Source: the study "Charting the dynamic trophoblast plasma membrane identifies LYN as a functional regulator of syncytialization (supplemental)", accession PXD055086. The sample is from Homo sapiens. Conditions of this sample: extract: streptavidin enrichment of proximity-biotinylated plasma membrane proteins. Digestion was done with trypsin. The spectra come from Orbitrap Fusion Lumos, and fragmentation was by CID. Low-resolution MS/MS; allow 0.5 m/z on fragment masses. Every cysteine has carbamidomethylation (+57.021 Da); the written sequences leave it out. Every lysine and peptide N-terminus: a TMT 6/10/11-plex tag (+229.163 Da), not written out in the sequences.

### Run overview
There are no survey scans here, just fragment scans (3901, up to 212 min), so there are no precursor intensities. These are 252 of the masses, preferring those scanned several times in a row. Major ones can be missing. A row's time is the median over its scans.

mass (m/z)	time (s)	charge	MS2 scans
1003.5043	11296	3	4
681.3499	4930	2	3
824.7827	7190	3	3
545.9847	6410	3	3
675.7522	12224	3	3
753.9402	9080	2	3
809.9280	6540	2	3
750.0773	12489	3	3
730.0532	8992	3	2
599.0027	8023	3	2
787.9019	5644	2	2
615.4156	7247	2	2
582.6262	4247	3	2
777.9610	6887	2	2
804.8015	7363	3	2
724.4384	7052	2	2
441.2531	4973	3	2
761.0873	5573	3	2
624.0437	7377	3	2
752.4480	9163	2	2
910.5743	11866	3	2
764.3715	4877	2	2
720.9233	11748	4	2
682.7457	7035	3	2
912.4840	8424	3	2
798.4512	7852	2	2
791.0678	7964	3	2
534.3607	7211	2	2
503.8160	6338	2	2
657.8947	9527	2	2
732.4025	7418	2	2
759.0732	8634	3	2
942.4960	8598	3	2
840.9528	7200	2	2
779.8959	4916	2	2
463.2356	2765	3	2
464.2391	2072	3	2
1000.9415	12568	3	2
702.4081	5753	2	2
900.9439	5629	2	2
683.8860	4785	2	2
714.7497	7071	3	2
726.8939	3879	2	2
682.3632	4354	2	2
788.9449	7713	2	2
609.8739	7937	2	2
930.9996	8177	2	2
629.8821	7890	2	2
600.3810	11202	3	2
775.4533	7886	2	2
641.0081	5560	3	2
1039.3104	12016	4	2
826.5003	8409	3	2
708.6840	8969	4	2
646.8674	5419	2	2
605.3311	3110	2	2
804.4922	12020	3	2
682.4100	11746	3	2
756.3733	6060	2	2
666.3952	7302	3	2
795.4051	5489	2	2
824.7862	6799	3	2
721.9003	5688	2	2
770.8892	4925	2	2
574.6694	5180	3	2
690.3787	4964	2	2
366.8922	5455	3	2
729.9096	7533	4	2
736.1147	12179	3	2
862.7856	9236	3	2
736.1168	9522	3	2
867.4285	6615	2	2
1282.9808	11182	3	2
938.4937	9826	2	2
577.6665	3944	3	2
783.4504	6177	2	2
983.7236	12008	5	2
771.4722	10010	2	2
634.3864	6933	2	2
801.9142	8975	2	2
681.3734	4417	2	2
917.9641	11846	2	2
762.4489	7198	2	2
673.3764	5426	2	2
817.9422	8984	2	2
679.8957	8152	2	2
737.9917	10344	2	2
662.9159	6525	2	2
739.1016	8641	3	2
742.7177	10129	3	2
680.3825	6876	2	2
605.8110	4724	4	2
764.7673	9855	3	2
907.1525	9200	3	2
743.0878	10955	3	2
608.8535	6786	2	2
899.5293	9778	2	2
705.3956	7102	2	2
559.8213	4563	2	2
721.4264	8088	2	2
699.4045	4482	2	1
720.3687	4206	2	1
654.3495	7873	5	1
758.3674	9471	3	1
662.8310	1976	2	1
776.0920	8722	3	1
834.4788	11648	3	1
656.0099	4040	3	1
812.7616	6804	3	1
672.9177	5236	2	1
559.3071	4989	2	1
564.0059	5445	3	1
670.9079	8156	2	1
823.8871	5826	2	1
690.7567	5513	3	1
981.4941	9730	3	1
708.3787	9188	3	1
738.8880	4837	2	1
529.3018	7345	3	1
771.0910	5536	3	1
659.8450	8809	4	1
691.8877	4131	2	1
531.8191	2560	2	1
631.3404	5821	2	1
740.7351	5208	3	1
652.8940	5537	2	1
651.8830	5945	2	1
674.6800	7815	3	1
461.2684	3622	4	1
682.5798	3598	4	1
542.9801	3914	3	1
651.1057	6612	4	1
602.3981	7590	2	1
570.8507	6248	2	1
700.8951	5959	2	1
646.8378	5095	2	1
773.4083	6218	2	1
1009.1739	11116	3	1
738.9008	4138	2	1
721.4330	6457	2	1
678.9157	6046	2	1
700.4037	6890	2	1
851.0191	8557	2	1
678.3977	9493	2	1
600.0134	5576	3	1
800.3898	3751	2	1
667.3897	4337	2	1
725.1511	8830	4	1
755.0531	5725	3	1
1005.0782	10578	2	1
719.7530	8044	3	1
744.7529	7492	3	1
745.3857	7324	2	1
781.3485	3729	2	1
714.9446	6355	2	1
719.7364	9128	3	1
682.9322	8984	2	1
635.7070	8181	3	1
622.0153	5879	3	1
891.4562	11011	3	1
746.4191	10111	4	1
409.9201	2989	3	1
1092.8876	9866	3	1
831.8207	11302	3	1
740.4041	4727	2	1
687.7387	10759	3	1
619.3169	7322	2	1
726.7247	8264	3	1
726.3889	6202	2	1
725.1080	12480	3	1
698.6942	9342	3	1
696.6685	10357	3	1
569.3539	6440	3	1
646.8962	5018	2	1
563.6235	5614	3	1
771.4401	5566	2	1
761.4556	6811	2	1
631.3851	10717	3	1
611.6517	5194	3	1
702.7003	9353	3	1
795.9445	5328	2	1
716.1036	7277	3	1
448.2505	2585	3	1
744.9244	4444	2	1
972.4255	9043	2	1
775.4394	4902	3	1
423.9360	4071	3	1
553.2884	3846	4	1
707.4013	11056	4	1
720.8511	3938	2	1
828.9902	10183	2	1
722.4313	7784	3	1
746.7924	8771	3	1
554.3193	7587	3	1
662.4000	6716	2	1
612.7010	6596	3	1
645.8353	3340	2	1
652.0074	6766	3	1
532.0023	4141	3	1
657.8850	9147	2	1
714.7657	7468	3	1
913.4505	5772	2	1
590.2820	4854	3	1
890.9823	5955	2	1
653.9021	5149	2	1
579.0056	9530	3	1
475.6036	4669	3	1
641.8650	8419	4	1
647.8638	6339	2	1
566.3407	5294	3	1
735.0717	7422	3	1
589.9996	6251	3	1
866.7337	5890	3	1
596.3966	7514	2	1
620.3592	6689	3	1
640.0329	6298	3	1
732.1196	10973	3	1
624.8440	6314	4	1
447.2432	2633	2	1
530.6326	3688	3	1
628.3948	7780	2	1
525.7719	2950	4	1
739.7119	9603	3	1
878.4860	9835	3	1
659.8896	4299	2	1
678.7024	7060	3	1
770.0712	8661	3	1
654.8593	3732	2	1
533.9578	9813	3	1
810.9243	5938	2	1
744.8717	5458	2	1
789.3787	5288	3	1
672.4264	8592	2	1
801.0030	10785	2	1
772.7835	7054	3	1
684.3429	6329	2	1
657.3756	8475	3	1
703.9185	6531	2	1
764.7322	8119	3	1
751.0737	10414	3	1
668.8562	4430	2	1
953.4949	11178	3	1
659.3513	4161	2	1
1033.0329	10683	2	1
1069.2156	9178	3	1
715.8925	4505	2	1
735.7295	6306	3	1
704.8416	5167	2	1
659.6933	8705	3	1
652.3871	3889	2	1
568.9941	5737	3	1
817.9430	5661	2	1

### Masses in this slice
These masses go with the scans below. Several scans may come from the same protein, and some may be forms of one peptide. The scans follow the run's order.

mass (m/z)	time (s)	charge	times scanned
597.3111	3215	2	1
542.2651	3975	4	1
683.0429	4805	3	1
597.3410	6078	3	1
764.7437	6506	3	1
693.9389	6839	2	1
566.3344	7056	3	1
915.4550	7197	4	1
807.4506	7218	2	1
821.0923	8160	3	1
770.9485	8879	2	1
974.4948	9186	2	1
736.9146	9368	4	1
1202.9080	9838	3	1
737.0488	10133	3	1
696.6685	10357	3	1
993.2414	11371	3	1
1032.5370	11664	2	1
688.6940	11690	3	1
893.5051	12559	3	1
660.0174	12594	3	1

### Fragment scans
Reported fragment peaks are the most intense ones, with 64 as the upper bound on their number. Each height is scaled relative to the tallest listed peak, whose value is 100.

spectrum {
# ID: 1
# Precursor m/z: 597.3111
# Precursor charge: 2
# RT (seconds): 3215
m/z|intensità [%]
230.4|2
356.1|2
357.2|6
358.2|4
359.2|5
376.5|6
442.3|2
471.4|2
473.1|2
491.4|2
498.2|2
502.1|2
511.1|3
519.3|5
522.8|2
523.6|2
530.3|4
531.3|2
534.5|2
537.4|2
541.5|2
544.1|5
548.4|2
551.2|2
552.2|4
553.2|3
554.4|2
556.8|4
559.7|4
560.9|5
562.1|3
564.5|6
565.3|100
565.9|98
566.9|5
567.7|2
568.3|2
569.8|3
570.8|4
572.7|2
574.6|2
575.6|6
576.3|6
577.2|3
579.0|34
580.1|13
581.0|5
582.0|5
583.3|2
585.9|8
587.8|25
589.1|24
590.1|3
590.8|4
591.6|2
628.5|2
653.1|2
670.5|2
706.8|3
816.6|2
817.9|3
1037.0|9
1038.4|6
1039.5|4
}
Peak labels:
m/z 471.4: b_3
m/z 576.3: y_5-H2O
ID: AGLENM[+15.9949]ASR
ID confidence: 0.90

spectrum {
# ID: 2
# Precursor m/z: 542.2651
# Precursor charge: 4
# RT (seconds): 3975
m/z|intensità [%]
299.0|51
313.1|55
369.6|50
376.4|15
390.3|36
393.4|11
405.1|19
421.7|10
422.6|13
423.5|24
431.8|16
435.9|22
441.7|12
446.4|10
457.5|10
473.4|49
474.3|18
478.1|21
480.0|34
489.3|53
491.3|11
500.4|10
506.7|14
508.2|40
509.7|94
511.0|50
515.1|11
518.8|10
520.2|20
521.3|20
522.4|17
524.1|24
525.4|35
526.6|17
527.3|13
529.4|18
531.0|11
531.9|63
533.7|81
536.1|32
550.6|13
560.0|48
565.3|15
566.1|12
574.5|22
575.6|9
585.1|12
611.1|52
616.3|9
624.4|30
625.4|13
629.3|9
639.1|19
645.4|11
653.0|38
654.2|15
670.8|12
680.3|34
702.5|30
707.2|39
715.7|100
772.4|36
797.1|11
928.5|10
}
Peak labels:
m/z 313.1: b_3++
m/z 369.6: b_4++
m/z 376.4: y_3
m/z 431.8: y_8++
m/z 473.4: y_4
m/z 474.3: y_4 13C
m/z 489.3: b_10+++
m/z 500.4: y_9++
m/z 508.2: b_11+++
m/z 531.9: b_12+++
m/z 574.5: y_5
m/z 575.6: y_5 13C
m/z 624.4: b_3
m/z 625.4: b_3 13C
m/z 645.4: y_6
m/z 653.0: b_9++
m/z 680.3: y_12++
m/z 702.5: y_7
m/z 715.7: y_13++
m/z 797.1: b_12++
ID: AWHLAETEHCGATPSNR
ID confidence: 0.99

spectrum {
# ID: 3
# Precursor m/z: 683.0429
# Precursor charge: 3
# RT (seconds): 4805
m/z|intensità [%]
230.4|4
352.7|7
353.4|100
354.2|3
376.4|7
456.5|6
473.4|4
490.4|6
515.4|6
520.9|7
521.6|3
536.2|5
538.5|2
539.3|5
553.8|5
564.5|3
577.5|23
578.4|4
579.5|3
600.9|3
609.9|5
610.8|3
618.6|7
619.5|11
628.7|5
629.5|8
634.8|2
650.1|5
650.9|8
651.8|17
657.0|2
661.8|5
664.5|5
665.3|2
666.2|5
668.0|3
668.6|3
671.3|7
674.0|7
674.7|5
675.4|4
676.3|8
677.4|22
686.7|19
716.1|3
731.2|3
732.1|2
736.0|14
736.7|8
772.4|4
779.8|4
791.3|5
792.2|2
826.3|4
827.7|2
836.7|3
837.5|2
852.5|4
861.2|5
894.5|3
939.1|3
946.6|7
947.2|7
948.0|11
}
Peak labels:
m/z 376.4: y_1
m/z 490.4: y_2
m/z 577.5: y_3
m/z 578.4: y_3 13C
m/z 676.3: y_4
m/z 686.7: b_10++
m/z 736.0: b_11++
ID: RISPVEESEDVSNK
ID confidence: 0.99

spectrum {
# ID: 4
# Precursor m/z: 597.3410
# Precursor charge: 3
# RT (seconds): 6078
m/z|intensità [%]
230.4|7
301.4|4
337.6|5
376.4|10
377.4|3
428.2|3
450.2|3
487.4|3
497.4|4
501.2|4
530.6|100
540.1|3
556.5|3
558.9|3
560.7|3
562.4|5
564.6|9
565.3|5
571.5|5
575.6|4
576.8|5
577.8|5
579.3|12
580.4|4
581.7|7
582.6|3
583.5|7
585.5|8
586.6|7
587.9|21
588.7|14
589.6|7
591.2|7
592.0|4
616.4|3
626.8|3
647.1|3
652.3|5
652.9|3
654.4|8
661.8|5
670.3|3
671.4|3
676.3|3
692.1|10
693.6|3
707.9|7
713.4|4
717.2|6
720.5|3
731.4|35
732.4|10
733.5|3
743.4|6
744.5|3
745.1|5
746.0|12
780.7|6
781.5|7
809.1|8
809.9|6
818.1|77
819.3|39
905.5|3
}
Peak labels:
m/z 301.4: b_1
m/z 376.4: y_1
m/z 377.4: y_1 13C
m/z 487.4: b_2
m/z 530.6: y_4++
m/z 579.3: y_5-H2O++ or y_5-NH3++
m/z 587.9: y_5++
m/z 616.4: b_3
m/z 731.4: b_4
m/z 732.4: b_4 13C
ID: AWEDYYKK
ID confidence: 0.98

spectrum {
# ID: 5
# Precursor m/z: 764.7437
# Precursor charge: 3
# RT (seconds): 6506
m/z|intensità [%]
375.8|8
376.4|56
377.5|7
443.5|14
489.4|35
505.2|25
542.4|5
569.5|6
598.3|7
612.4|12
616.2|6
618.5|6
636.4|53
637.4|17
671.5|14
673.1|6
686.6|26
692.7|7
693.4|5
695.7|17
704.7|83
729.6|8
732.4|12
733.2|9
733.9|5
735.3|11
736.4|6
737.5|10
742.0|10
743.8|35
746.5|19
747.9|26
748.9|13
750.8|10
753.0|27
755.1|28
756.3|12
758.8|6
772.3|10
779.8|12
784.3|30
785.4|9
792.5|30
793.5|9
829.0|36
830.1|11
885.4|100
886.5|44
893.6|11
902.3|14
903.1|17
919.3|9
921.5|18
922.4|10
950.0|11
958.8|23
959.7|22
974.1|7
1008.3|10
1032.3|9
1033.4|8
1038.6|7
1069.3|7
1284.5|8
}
Peak labels:
m/z 376.4: y_1
m/z 377.5: y_1 13C
m/z 489.4: y_2
m/z 542.4: b_3
m/z 612.4: y_9++
m/z 618.5: y_3-H2O
m/z 636.4: y_3
m/z 637.4: y_3 13C
m/z 671.5: b_4
m/z 686.6: b_11++
m/z 704.7: y_11++
m/z 735.3: y_4
m/z 736.4: y_4 13C
m/z 742.0: b_12-H2O++
m/z 750.8: b_12++
m/z 755.1: y_12++
m/z 758.8: precursor-H2O+++
m/z 779.8: b_13++
m/z 784.3: b_5
m/z 785.4: b_5 13C
m/z 792.5: y_5
m/z 793.5: y_5 13C
m/z 829.0: b_14++
m/z 885.4: b_6
m/z 886.5: b_6 13C
m/z 893.6: b_15-H2O++
m/z 921.5: y_6
m/z 922.4: y_6 13C
m/z 950.0: b_16-H2O++
ID: SPQELTPSSQSEGVM[+15.9949]LK
ID confidence: 0.99

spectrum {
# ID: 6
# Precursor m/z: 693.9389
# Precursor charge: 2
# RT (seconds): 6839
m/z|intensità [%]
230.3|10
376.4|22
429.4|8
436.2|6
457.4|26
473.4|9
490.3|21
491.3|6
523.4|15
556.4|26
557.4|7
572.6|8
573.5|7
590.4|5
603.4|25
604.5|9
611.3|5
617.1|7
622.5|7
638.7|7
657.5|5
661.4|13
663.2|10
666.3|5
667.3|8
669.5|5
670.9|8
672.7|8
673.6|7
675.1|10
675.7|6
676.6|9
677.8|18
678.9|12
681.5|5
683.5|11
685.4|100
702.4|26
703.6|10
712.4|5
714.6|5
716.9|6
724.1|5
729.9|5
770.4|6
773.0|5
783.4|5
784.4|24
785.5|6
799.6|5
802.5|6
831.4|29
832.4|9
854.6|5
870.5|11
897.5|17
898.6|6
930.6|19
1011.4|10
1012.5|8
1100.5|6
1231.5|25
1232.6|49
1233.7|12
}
Peak labels:
m/z 376.4: y_1
m/z 429.4: a_3
m/z 457.4: b_3
m/z 490.3: y_2
m/z 491.3: y_2 13C
m/z 556.4: b_4
m/z 557.4: b_4 13C
m/z 603.4: y_3
m/z 604.5: y_3 13C
m/z 667.3: b_5-H2O
m/z 702.4: y_4
m/z 703.6: y_4 13C
m/z 784.4: b_6
m/z 785.5: b_6 13C
m/z 831.4: y_5
m/z 832.4: y_5 13C
m/z 897.5: b_7
m/z 898.6: b_7 13C
m/z 930.6: y_6
ID: GGLVEVINK
ID confidence: 0.99

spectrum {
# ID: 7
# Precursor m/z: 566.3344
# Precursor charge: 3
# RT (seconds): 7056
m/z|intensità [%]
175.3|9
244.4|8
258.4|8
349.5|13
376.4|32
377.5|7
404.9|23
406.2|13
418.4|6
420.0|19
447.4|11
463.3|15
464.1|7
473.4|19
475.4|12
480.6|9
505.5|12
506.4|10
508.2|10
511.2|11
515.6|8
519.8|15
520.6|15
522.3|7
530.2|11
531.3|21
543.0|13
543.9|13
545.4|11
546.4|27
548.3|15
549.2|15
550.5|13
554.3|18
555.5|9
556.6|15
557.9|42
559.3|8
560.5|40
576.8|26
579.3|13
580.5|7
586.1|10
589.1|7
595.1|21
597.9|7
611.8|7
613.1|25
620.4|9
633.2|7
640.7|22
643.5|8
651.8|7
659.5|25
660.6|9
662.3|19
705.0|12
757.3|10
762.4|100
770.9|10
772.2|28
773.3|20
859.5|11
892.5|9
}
Peak labels:
m/z 175.3: y_1
m/z 258.4: b_2++
m/z 418.4: y_3
m/z 420.0: b_5++
m/z 463.3: b_6++
m/z 515.6: b_2
m/z 519.8: b_7++
m/z 546.4: y_4
m/z 560.5: precursor-H2O+++
m/z 576.8: b_8++
m/z 640.7: b_9++
m/z 659.5: y_5
m/z 660.6: y_5 13C
m/z 762.4: b_11++
m/z 859.5: y_7
ID: REPLLSLLQQDR
ID confidence: 0.99

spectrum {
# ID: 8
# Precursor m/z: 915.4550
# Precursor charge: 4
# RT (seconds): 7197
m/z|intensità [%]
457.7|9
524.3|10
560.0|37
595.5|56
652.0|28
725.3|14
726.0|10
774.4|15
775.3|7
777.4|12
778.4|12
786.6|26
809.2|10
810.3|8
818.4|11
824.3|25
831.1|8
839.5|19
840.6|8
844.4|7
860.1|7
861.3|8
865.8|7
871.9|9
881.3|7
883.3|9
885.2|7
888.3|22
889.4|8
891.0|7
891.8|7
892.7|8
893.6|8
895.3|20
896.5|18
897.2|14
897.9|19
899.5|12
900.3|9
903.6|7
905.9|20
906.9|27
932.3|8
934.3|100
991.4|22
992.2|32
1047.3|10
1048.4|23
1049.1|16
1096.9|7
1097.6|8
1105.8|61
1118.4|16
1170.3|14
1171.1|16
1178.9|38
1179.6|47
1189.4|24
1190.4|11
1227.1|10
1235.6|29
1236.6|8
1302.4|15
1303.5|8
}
Peak labels:
m/z 595.5: b_11++
m/z 774.4: b_6
m/z 775.3: b_6 13C
m/z 786.6: y_16+++
m/z 824.3: y_17+++
m/z 839.5: b_15++
m/z 861.3: b_7
m/z 897.2: b_16++
m/z 932.3: b_8
m/z 934.3: y_12++
m/z 1047.3: b_9
m/z 1048.4: y_14++
m/z 1105.8: y_15++
m/z 1118.4: b_10
m/z 1179.6: y_16++
m/z 1189.4: b_11
m/z 1190.4: b_11 13C
m/z 1235.6: y_17++
m/z 1302.4: b_12
m/z 1303.5: b_12 13C
ID: GAESAESADAAIM[+15.9949]NNDPNFTETIDESKK
ID confidence: 0.90

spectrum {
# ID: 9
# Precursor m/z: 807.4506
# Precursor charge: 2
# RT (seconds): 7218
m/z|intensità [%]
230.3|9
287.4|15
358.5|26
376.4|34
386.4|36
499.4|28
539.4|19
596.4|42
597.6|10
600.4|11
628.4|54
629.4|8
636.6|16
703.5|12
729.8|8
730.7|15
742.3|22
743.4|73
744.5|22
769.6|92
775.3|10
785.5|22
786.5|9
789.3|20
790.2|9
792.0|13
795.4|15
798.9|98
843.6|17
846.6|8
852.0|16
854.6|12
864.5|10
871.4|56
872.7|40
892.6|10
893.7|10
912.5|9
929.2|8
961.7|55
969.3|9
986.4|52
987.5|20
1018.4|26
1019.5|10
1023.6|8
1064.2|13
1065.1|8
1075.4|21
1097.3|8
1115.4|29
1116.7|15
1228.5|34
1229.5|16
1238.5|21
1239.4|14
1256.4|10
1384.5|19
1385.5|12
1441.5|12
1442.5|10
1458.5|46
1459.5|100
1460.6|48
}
Peak labels:
m/z 287.4: b_1
m/z 376.4: y_1
m/z 386.4: b_2
m/z 499.4: b_3
m/z 539.4: y_2
m/z 596.4: y_3
m/z 597.6: y_3 13C
m/z 600.4: a_4
m/z 628.4: b_4
m/z 629.4: b_4 13C
m/z 742.3: b_5
m/z 743.4: y_4
m/z 744.5: y_4 13C
m/z 798.9: precursor-H2O++
m/z 871.4: b_6
m/z 872.7: y_5
m/z 986.4: y_6
m/z 987.5: y_6 13C
m/z 1018.4: b_7
m/z 1019.5: b_7 13C
m/z 1075.4: b_8
m/z 1097.3: y_7-H2O
m/z 1115.4: y_7
m/z 1228.5: y_8
m/z 1229.5: y_8 13C
m/z 1238.5: b_9
m/z 1239.4: b_9 13C
ID: GVLENEFGYK
ID confidence: 0.99

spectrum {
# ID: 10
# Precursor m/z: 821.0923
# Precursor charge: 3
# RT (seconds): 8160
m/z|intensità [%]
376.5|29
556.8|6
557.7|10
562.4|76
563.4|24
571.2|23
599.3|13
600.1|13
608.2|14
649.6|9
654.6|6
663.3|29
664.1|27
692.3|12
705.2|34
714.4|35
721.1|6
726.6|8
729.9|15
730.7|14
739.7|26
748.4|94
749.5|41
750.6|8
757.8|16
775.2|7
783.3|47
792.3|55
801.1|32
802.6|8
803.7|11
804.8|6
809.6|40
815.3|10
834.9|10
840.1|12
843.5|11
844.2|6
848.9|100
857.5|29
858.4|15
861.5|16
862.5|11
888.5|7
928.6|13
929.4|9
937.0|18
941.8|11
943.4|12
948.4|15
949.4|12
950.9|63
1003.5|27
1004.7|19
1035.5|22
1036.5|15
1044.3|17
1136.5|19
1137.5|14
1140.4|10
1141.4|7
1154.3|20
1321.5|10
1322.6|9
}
Peak labels:
m/z 376.5: y_1
m/z 562.4: y_2
m/z 563.4: y_2 13C
m/z 571.2: b_8++
m/z 599.3: b_9++
m/z 663.3: b_10++
m/z 714.4: b_4
m/z 721.1: y_10-H2O++
m/z 729.9: y_10++
m/z 748.4: y_3
m/z 749.5: y_3 13C
m/z 757.8: b_12++
m/z 783.3: b_5-H2O
m/z 801.1: b_13++
m/z 815.3: precursor-H2O+++
m/z 843.5: y_4-H2O
m/z 857.5: b_14++
m/z 861.5: y_4
m/z 862.5: y_4 13C
m/z 888.5: b_6
m/z 948.4: y_5
m/z 949.4: y_5 13C
m/z 950.9: b_15++
m/z 1003.5: b_7
m/z 1035.5: y_6
m/z 1036.5: y_6 13C
m/z 1136.5: y_7
m/z 1137.5: y_7 13C
m/z 1140.4: b_8
m/z 1141.4: b_8 13C
m/z 1321.5: y_9
m/z 1322.6: y_9 13C
ID: GWLQSSDHGQTSSLWWK
ID confidence: 0.99

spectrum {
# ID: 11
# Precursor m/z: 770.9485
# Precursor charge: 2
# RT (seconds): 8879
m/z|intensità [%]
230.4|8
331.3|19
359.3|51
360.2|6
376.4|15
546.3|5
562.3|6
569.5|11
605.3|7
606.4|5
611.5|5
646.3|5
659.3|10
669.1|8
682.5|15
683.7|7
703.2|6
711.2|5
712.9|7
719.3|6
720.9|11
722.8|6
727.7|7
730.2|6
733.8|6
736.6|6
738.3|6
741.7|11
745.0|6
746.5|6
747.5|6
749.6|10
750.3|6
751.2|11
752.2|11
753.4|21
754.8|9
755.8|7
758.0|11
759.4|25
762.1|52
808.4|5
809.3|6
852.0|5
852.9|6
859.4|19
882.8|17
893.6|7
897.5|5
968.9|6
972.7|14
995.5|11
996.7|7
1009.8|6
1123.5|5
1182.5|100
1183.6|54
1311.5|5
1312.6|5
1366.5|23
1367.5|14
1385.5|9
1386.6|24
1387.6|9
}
Against scan 7, the neutral mass is about 156.10 Da lighter. Recurring here: scan 7's y_4, y_5 and y_7. Moved by the same mass: that scan's b_2 to 359.3 (b_1 here).
Peak labels:
m/z 331.3: a_1
m/z 359.3: b_1
m/z 360.2: b_1 13C
m/z 546.3: y_4
m/z 569.5: b_3
m/z 659.3: y_5
m/z 682.5: b_4
m/z 762.1: precursor-H2O++
m/z 859.4: y_7
m/z 882.8: b_6
m/z 972.7: y_8
m/z 995.5: b_7
m/z 996.7: b_7 13C
m/z 1123.5: b_8
m/z 1182.5: y_10
m/z 1183.6: y_10 13C
ID: EPLLSLLQQDR
ID confidence: 0.99

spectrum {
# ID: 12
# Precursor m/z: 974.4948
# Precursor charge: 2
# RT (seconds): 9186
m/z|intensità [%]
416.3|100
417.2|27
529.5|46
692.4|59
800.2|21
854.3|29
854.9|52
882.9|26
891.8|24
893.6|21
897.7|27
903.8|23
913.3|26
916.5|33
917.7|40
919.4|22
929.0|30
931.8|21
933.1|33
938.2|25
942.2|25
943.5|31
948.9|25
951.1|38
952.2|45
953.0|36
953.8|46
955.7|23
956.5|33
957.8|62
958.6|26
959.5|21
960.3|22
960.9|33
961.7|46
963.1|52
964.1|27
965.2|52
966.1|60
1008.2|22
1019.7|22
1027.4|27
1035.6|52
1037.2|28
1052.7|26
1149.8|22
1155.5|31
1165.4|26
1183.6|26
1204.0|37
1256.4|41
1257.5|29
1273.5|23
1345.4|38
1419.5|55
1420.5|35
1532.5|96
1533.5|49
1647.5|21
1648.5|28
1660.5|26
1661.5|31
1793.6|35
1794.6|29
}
Peak labels:
m/z 416.3: b_2
m/z 529.5: b_3
m/z 692.4: b_4
m/z 913.3: y_6
m/z 965.2: precursor-H2O++
m/z 1027.4: y_7
m/z 1035.6: b_7
m/z 1155.5: y_8
m/z 1165.4: b_8-NH3
m/z 1256.4: y_9
m/z 1257.5: y_9 13C
m/z 1345.4: b_9
m/z 1419.5: y_10
m/z 1420.5: y_10 13C
m/z 1532.5: y_11
m/z 1533.5: y_11 13C
m/z 1647.5: y_12
ID: ADIYTQNFYWELR
ID confidence: 0.99

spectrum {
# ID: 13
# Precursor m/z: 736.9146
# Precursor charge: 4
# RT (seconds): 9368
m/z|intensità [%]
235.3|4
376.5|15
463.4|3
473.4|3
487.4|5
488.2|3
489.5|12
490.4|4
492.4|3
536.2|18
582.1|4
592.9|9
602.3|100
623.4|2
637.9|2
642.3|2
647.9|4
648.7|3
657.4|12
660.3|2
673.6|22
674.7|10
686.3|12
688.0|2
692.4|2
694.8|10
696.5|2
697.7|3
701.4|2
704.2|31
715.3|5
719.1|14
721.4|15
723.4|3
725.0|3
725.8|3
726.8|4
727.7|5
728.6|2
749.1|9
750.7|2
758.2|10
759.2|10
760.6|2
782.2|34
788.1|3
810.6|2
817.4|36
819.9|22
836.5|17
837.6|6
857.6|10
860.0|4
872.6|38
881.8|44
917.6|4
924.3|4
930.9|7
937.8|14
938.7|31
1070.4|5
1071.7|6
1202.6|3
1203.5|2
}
Peak labels:
m/z 376.5: y_1
m/z 487.4: y_6++
m/z 489.5: y_2
m/z 490.4: y_2 13C
m/z 536.2: y_7++
m/z 602.3: y_3 or b_9++
m/z 673.6: y_4
m/z 674.7: y_4 13C
m/z 686.3: b_11++
m/z 704.2: b_17+++
m/z 723.4: b_5-NH3
m/z 758.2: b_18+++
m/z 782.2: b_19+++
m/z 788.1: y_11++
m/z 817.4: b_13++
m/z 819.9: b_20+++
m/z 836.5: y_5 or b_6-NH3
m/z 857.6: b_21+++
m/z 881.8: b_14++
ID: GSRPLLSFDPAFDELPHYALLK
ID confidence: 0.99

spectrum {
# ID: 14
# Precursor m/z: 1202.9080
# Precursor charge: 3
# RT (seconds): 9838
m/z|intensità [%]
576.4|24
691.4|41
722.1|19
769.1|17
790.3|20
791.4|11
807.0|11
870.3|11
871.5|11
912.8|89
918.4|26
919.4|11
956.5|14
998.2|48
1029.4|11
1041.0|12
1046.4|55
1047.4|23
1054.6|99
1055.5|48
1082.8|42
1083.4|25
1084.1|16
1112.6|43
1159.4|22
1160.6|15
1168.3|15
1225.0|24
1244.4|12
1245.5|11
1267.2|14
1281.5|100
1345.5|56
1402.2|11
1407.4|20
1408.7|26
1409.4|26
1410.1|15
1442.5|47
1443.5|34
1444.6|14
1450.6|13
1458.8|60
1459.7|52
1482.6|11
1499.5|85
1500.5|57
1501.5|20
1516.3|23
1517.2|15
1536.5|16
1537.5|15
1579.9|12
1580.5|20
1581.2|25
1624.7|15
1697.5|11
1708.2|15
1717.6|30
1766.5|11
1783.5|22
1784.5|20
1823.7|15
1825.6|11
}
Peak labels:
m/z 576.4: y_4
m/z 691.4: y_5
m/z 722.1: y_11++
m/z 769.1: b_10++
m/z 790.3: y_6
m/z 791.4: y_6 13C
m/z 807.0: y_13++
m/z 870.3: b_5
m/z 912.8: y_15++
m/z 918.4: y_7
m/z 919.4: y_7 13C
m/z 998.2: b_14++
m/z 1029.4: y_8-NH3
m/z 1046.4: y_8
m/z 1047.4: y_8 13C
m/z 1054.6: b_15++
m/z 1082.8: b_16++
m/z 1159.4: y_9
m/z 1225.0: b_18++
m/z 1244.4: b_8
m/z 1245.5: b_8 13C
m/z 1281.5: b_19++
m/z 1345.5: y_10
m/z 1407.4: b_9
m/z 1409.4: b_21++
m/z 1442.5: y_11
m/z 1443.5: y_11 13C
m/z 1458.8: b_22++
m/z 1499.5: y_12
m/z 1500.5: y_12 13C
m/z 1516.3: b_23++
m/z 1536.5: b_10
m/z 1537.5: b_10 13C
m/z 1580.5: b_24++
m/z 1823.7: y_15
ID: HFIQDTCLYECSPNLGPWIQQVDQSWR
ID confidence: 0.99

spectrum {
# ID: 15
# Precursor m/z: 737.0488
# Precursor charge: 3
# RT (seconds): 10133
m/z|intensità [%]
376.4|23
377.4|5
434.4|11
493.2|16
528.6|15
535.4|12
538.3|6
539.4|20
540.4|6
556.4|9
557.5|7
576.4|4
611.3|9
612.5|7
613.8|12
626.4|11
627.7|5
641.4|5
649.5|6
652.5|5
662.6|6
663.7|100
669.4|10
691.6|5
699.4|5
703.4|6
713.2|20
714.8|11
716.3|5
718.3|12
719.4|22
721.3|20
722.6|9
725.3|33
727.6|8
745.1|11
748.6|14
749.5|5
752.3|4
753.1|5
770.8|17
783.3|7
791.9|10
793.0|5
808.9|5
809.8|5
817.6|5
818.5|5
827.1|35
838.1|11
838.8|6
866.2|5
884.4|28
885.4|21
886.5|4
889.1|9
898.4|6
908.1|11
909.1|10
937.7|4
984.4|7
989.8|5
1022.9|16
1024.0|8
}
Peak labels:
m/z 535.4: y_5
m/z 663.7: b_11++
m/z 699.4: b_5
m/z 703.4: y_6-H2O
m/z 721.3: y_6
m/z 745.1: b_12++
m/z 838.1: b_13++
m/z 884.4: y_7
m/z 984.4: b_7
ID: GIAIDWVAGNVYWTDSGR
ID confidence: 0.90

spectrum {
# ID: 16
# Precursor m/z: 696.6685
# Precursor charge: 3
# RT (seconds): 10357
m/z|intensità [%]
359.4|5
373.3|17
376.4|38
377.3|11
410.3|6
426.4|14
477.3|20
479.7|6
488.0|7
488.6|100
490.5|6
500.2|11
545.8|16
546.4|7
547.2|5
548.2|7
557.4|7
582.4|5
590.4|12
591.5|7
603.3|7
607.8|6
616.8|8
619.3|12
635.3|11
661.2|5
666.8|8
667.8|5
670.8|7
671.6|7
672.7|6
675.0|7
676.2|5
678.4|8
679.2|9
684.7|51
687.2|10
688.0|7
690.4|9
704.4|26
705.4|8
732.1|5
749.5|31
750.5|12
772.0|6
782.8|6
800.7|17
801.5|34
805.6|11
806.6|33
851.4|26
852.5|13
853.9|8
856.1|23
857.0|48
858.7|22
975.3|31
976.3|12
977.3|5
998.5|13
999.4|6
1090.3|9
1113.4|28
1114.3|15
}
Peak labels:
m/z 373.3: y_3
m/z 426.4: b_5++
m/z 488.6: y_8++
m/z 545.8: y_9++
m/z 619.3: y_10++
m/z 635.3: y_5
m/z 704.4: b_4
m/z 705.4: b_4 13C
m/z 749.5: y_6
m/z 750.5: y_6 13C
m/z 800.7: b_11++
m/z 851.4: b_5
m/z 852.5: b_5 13C
m/z 858.7: b_12++
m/z 975.3: y_8
m/z 976.3: y_8 13C
m/z 998.5: b_6
m/z 999.4: b_6 13C
m/z 1090.3: y_9
m/z 1113.4: b_7
m/z 1114.3: b_7 13C
ID: EPTFFFDPENFDPTR
ID confidence: 0.99

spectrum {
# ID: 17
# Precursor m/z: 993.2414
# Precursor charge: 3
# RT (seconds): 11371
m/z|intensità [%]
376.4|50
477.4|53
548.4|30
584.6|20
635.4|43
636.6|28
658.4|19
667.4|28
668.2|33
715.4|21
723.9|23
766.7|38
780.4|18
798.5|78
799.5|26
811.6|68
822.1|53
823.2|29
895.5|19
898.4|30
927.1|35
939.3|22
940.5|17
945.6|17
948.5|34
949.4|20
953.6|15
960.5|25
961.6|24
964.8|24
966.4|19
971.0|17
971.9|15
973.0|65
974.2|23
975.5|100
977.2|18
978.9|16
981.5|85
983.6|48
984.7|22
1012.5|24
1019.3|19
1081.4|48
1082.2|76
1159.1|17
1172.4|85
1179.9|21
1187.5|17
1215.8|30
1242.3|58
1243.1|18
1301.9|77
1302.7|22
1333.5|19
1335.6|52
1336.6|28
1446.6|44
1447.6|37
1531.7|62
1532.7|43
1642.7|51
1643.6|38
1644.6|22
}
Peak labels:
m/z 376.4: y_1
m/z 477.4: y_2
m/z 548.4: y_3
m/z 584.6: b_4
m/z 635.4: y_4
m/z 658.4: b_12-H2O++
m/z 667.4: b_12++
m/z 723.9: b_13++
m/z 766.7: y_12++
m/z 780.4: y_5-H2O
m/z 798.5: y_5
m/z 799.5: y_5 13C
m/z 811.6: b_6
m/z 822.1: b_15++
m/z 898.4: b_7
m/z 927.1: b_17++
m/z 983.6: b_18++
m/z 1012.5: y_7
m/z 1172.4: b_21++
m/z 1215.8: b_22++
m/z 1242.3: b_23-H2O++
m/z 1301.9: b_24++
m/z 1335.6: y_10
m/z 1336.6: y_10 13C
m/z 1531.7: y_12
m/z 1532.7: y_12 13C
ID: GAILNISSGSGM[+15.9949]LPVPLLTIYSATK
ID confidence: 0.99

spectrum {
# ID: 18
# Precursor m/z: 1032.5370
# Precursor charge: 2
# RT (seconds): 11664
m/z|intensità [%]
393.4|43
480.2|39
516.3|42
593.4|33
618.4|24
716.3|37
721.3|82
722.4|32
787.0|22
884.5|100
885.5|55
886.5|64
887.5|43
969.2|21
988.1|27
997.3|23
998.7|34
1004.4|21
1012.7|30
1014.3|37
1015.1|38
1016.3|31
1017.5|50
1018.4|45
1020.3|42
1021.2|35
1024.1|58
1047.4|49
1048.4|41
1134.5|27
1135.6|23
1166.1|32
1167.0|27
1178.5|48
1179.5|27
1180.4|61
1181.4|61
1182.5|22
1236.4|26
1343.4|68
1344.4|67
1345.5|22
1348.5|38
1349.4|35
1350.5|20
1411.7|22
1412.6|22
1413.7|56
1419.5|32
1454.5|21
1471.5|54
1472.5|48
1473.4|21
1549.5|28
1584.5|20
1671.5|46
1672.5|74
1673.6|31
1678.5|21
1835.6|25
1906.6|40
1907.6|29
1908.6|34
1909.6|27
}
Peak labels:
m/z 393.4: b_1
m/z 480.2: b_2
m/z 516.3: y_4
m/z 593.4: b_3
m/z 716.3: y_6
m/z 721.3: b_4
m/z 722.4: b_4 13C
m/z 884.5: b_5
m/z 885.5: b_5 13C
m/z 886.5: y_8
m/z 887.5: y_8 13C
m/z 1017.5: y_9
m/z 1047.4: b_6
m/z 1048.4: b_6 13C
m/z 1178.5: b_7
m/z 1179.5: b_7 13C
m/z 1180.4: y_10
m/z 1343.4: y_11
m/z 1344.4: y_11 13C
m/z 1348.5: b_9
m/z 1349.4: b_9 13C
m/z 1419.5: b_10
m/z 1454.5: y_12-NH3
m/z 1471.5: y_12
m/z 1472.5: y_12 13C
m/z 1584.5: y_13
m/z 1671.5: y_14
ID: YSLQYYMGLAEELVR
ID confidence: 0.99

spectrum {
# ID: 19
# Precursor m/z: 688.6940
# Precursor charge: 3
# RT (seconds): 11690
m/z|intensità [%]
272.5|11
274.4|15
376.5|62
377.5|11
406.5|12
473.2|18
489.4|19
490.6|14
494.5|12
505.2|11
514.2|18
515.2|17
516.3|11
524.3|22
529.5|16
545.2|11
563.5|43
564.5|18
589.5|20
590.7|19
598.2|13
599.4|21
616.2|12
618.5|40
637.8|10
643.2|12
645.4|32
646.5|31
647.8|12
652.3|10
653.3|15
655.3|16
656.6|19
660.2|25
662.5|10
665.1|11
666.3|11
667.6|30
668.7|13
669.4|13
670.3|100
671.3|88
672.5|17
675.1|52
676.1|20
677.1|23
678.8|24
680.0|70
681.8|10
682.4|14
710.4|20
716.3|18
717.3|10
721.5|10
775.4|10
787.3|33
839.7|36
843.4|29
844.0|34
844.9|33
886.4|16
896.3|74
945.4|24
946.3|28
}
Same neutral mass as scan 18, in a different charge state and at about the same time. The peaks in common include that scan's b_4, y_6 and y_8.
Peak labels:
m/z 618.5: b_8++
m/z 645.4: y_5
m/z 675.1: b_9++
m/z 710.4: b_10++
m/z 716.3: y_6
m/z 717.3: y_6 13C
m/z 721.5: b_4
m/z 839.7: b_12++
m/z 886.4: y_8
m/z 896.3: b_13++
m/z 945.4: b_14++
ID: YSLQYYMGLAEELVR
ID confidence: 0.90

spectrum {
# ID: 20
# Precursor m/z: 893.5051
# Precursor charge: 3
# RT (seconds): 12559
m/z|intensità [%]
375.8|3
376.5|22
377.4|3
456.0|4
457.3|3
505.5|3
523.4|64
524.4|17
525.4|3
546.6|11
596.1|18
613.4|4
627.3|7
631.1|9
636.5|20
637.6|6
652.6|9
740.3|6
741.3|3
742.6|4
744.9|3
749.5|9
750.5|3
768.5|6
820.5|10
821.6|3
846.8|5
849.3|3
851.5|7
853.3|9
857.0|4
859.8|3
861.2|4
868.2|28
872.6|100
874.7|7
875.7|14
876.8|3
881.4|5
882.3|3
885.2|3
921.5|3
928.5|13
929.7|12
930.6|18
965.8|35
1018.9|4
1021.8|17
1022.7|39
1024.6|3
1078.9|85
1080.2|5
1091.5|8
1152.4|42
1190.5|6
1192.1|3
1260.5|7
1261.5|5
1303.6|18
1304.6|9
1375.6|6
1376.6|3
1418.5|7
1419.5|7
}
Peak labels:
m/z 376.5: y_1
m/z 377.4: y_1 13C
m/z 523.4: y_2
m/z 524.4: y_2 13C
m/z 546.6: b_8++
m/z 613.4: b_4
m/z 631.1: y_9++
m/z 636.5: y_3
m/z 637.6: y_3 13C
m/z 652.6: b_10++
m/z 742.6: b_5
m/z 744.9: y_11++
m/z 749.5: y_4
m/z 750.5: y_4 13C
m/z 820.5: y_5
m/z 821.6: y_5 13C
m/z 928.5: b_7
m/z 965.8: b_16++
m/z 1021.8: b_17++
m/z 1078.9: b_18++
m/z 1091.5: b_8
m/z 1152.4: b_19++
m/z 1190.5: b_9
m/z 1303.6: b_10
m/z 1304.6: b_10 13C
ID: LGNVESVYVIDPEDVALLFK
ID confidence: 0.99

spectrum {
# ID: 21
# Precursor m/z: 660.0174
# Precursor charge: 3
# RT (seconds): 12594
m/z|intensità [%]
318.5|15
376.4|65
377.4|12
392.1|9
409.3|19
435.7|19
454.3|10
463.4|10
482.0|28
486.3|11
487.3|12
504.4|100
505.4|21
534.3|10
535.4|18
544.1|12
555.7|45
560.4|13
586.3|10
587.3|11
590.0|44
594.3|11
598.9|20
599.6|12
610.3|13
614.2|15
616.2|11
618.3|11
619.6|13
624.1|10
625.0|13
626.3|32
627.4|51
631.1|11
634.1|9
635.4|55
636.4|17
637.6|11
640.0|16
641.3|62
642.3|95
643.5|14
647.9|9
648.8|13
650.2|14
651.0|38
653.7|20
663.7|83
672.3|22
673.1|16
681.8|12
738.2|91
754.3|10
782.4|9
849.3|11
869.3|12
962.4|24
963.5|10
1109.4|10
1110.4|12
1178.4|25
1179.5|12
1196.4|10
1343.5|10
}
Peak labels:
m/z 318.5: y_3++
m/z 376.4: y_1
m/z 377.4: y_1 13C
m/z 392.1: y_4++
m/z 482.0: b_6++
m/z 486.3: y_2-H2O
m/z 487.3: y_2-NH3
m/z 504.4: y_2
m/z 505.4: y_2 13C
m/z 555.7: b_7++
m/z 590.0: b_8-H2O++
m/z 598.9: b_8++
m/z 618.3: y_3-NH3
m/z 635.4: y_3
m/z 636.4: y_3 13C
m/z 663.7: b_9-H2O++
m/z 738.2: b_10++
m/z 782.4: y_4
m/z 869.3: y_5
m/z 962.4: b_6
m/z 963.5: b_6 13C
m/z 1343.5: b_9
ID: EFLDDLFSFMQK
ID confidence: 0.99

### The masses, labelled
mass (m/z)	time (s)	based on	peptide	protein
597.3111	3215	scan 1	AGLENM[+15.9949]ASR	IL1RAP
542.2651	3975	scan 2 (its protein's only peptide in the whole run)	AWHLAETEHCGATPSNR	LTBR (rests on one peptide)
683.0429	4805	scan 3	RISPVEESEDVSNK	SDC4
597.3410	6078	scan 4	AWEDYYKK	FUBP3
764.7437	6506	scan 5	SPQELTPSSQSEGVM[+15.9949]LK	VGLL1
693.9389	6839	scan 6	GGLVEVINK	ARID3A
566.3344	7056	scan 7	REPLLSLLQQDR	VGLL1
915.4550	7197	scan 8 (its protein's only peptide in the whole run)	GAESAESADAAIM[+15.9949]NNDPNFTETIDESKK	CNTNAP2 (rests on one peptide)
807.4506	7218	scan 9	GVLENEFGYK	IL1RAP
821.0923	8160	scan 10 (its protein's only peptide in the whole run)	GWLQSSDHGQTSSLWWK	PERP (rests on one peptide)
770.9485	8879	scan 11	EPLLSLLQQDR	VGLL1
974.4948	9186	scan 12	ADIYTQNFYWELR	CYP11A1
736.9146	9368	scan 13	GSRPLLSFDPAFDELPHYALLK	BRIX1
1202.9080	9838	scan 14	HFIQDTCLYECSPNLGPWIQQVDQSWR	FOLR1
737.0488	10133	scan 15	GIAIDWVAGNVYWTDSGR	LRP1
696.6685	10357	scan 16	EPTFFFDPENFDPTR	CYP11A1
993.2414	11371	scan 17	GAILNISSGSGM[+15.9949]LPVPLLTIYSATK	HSD17B12
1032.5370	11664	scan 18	YSLQYYMGLAEELVR	PC
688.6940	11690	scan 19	YSLQYYMGLAEELVR	PC
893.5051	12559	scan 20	LGNVESVYVIDPEDVALLFK	CYP11A1
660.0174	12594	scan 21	EFLDDLFSFMQK	ARID3A (or a close relative)

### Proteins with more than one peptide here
- Scans 1 and 9: 2 peptides of Interleukin-1 receptor accessory protein (IL1RAP, Q9NPH3). These scans cover residues 427-436 and 485-493 of its 570 residues.
- Scans 5, 7 and 11: 3 peptides of Transcription cofactor vestigial-like protein 1 (VGLL1, Q99990). These scans cover residues 54-70 and 165-176 of its 258 residues.
- Scans 6 and 21: 2 peptides of AT-rich interactive domain-containing protein 3A (ARID3A, Q99856). These scans cover residues 243-254 and 283-291 of its 593 residues. 1 of the peptides could also come from a close relative.
- Scans 12, 16 and 20: 3 peptides of Cholesterol side-chain cleavage enzyme, mitochondrial (CYP11A1, P05108). These scans cover residues 93-112, 277-289 and 425-439 of its 521 residues.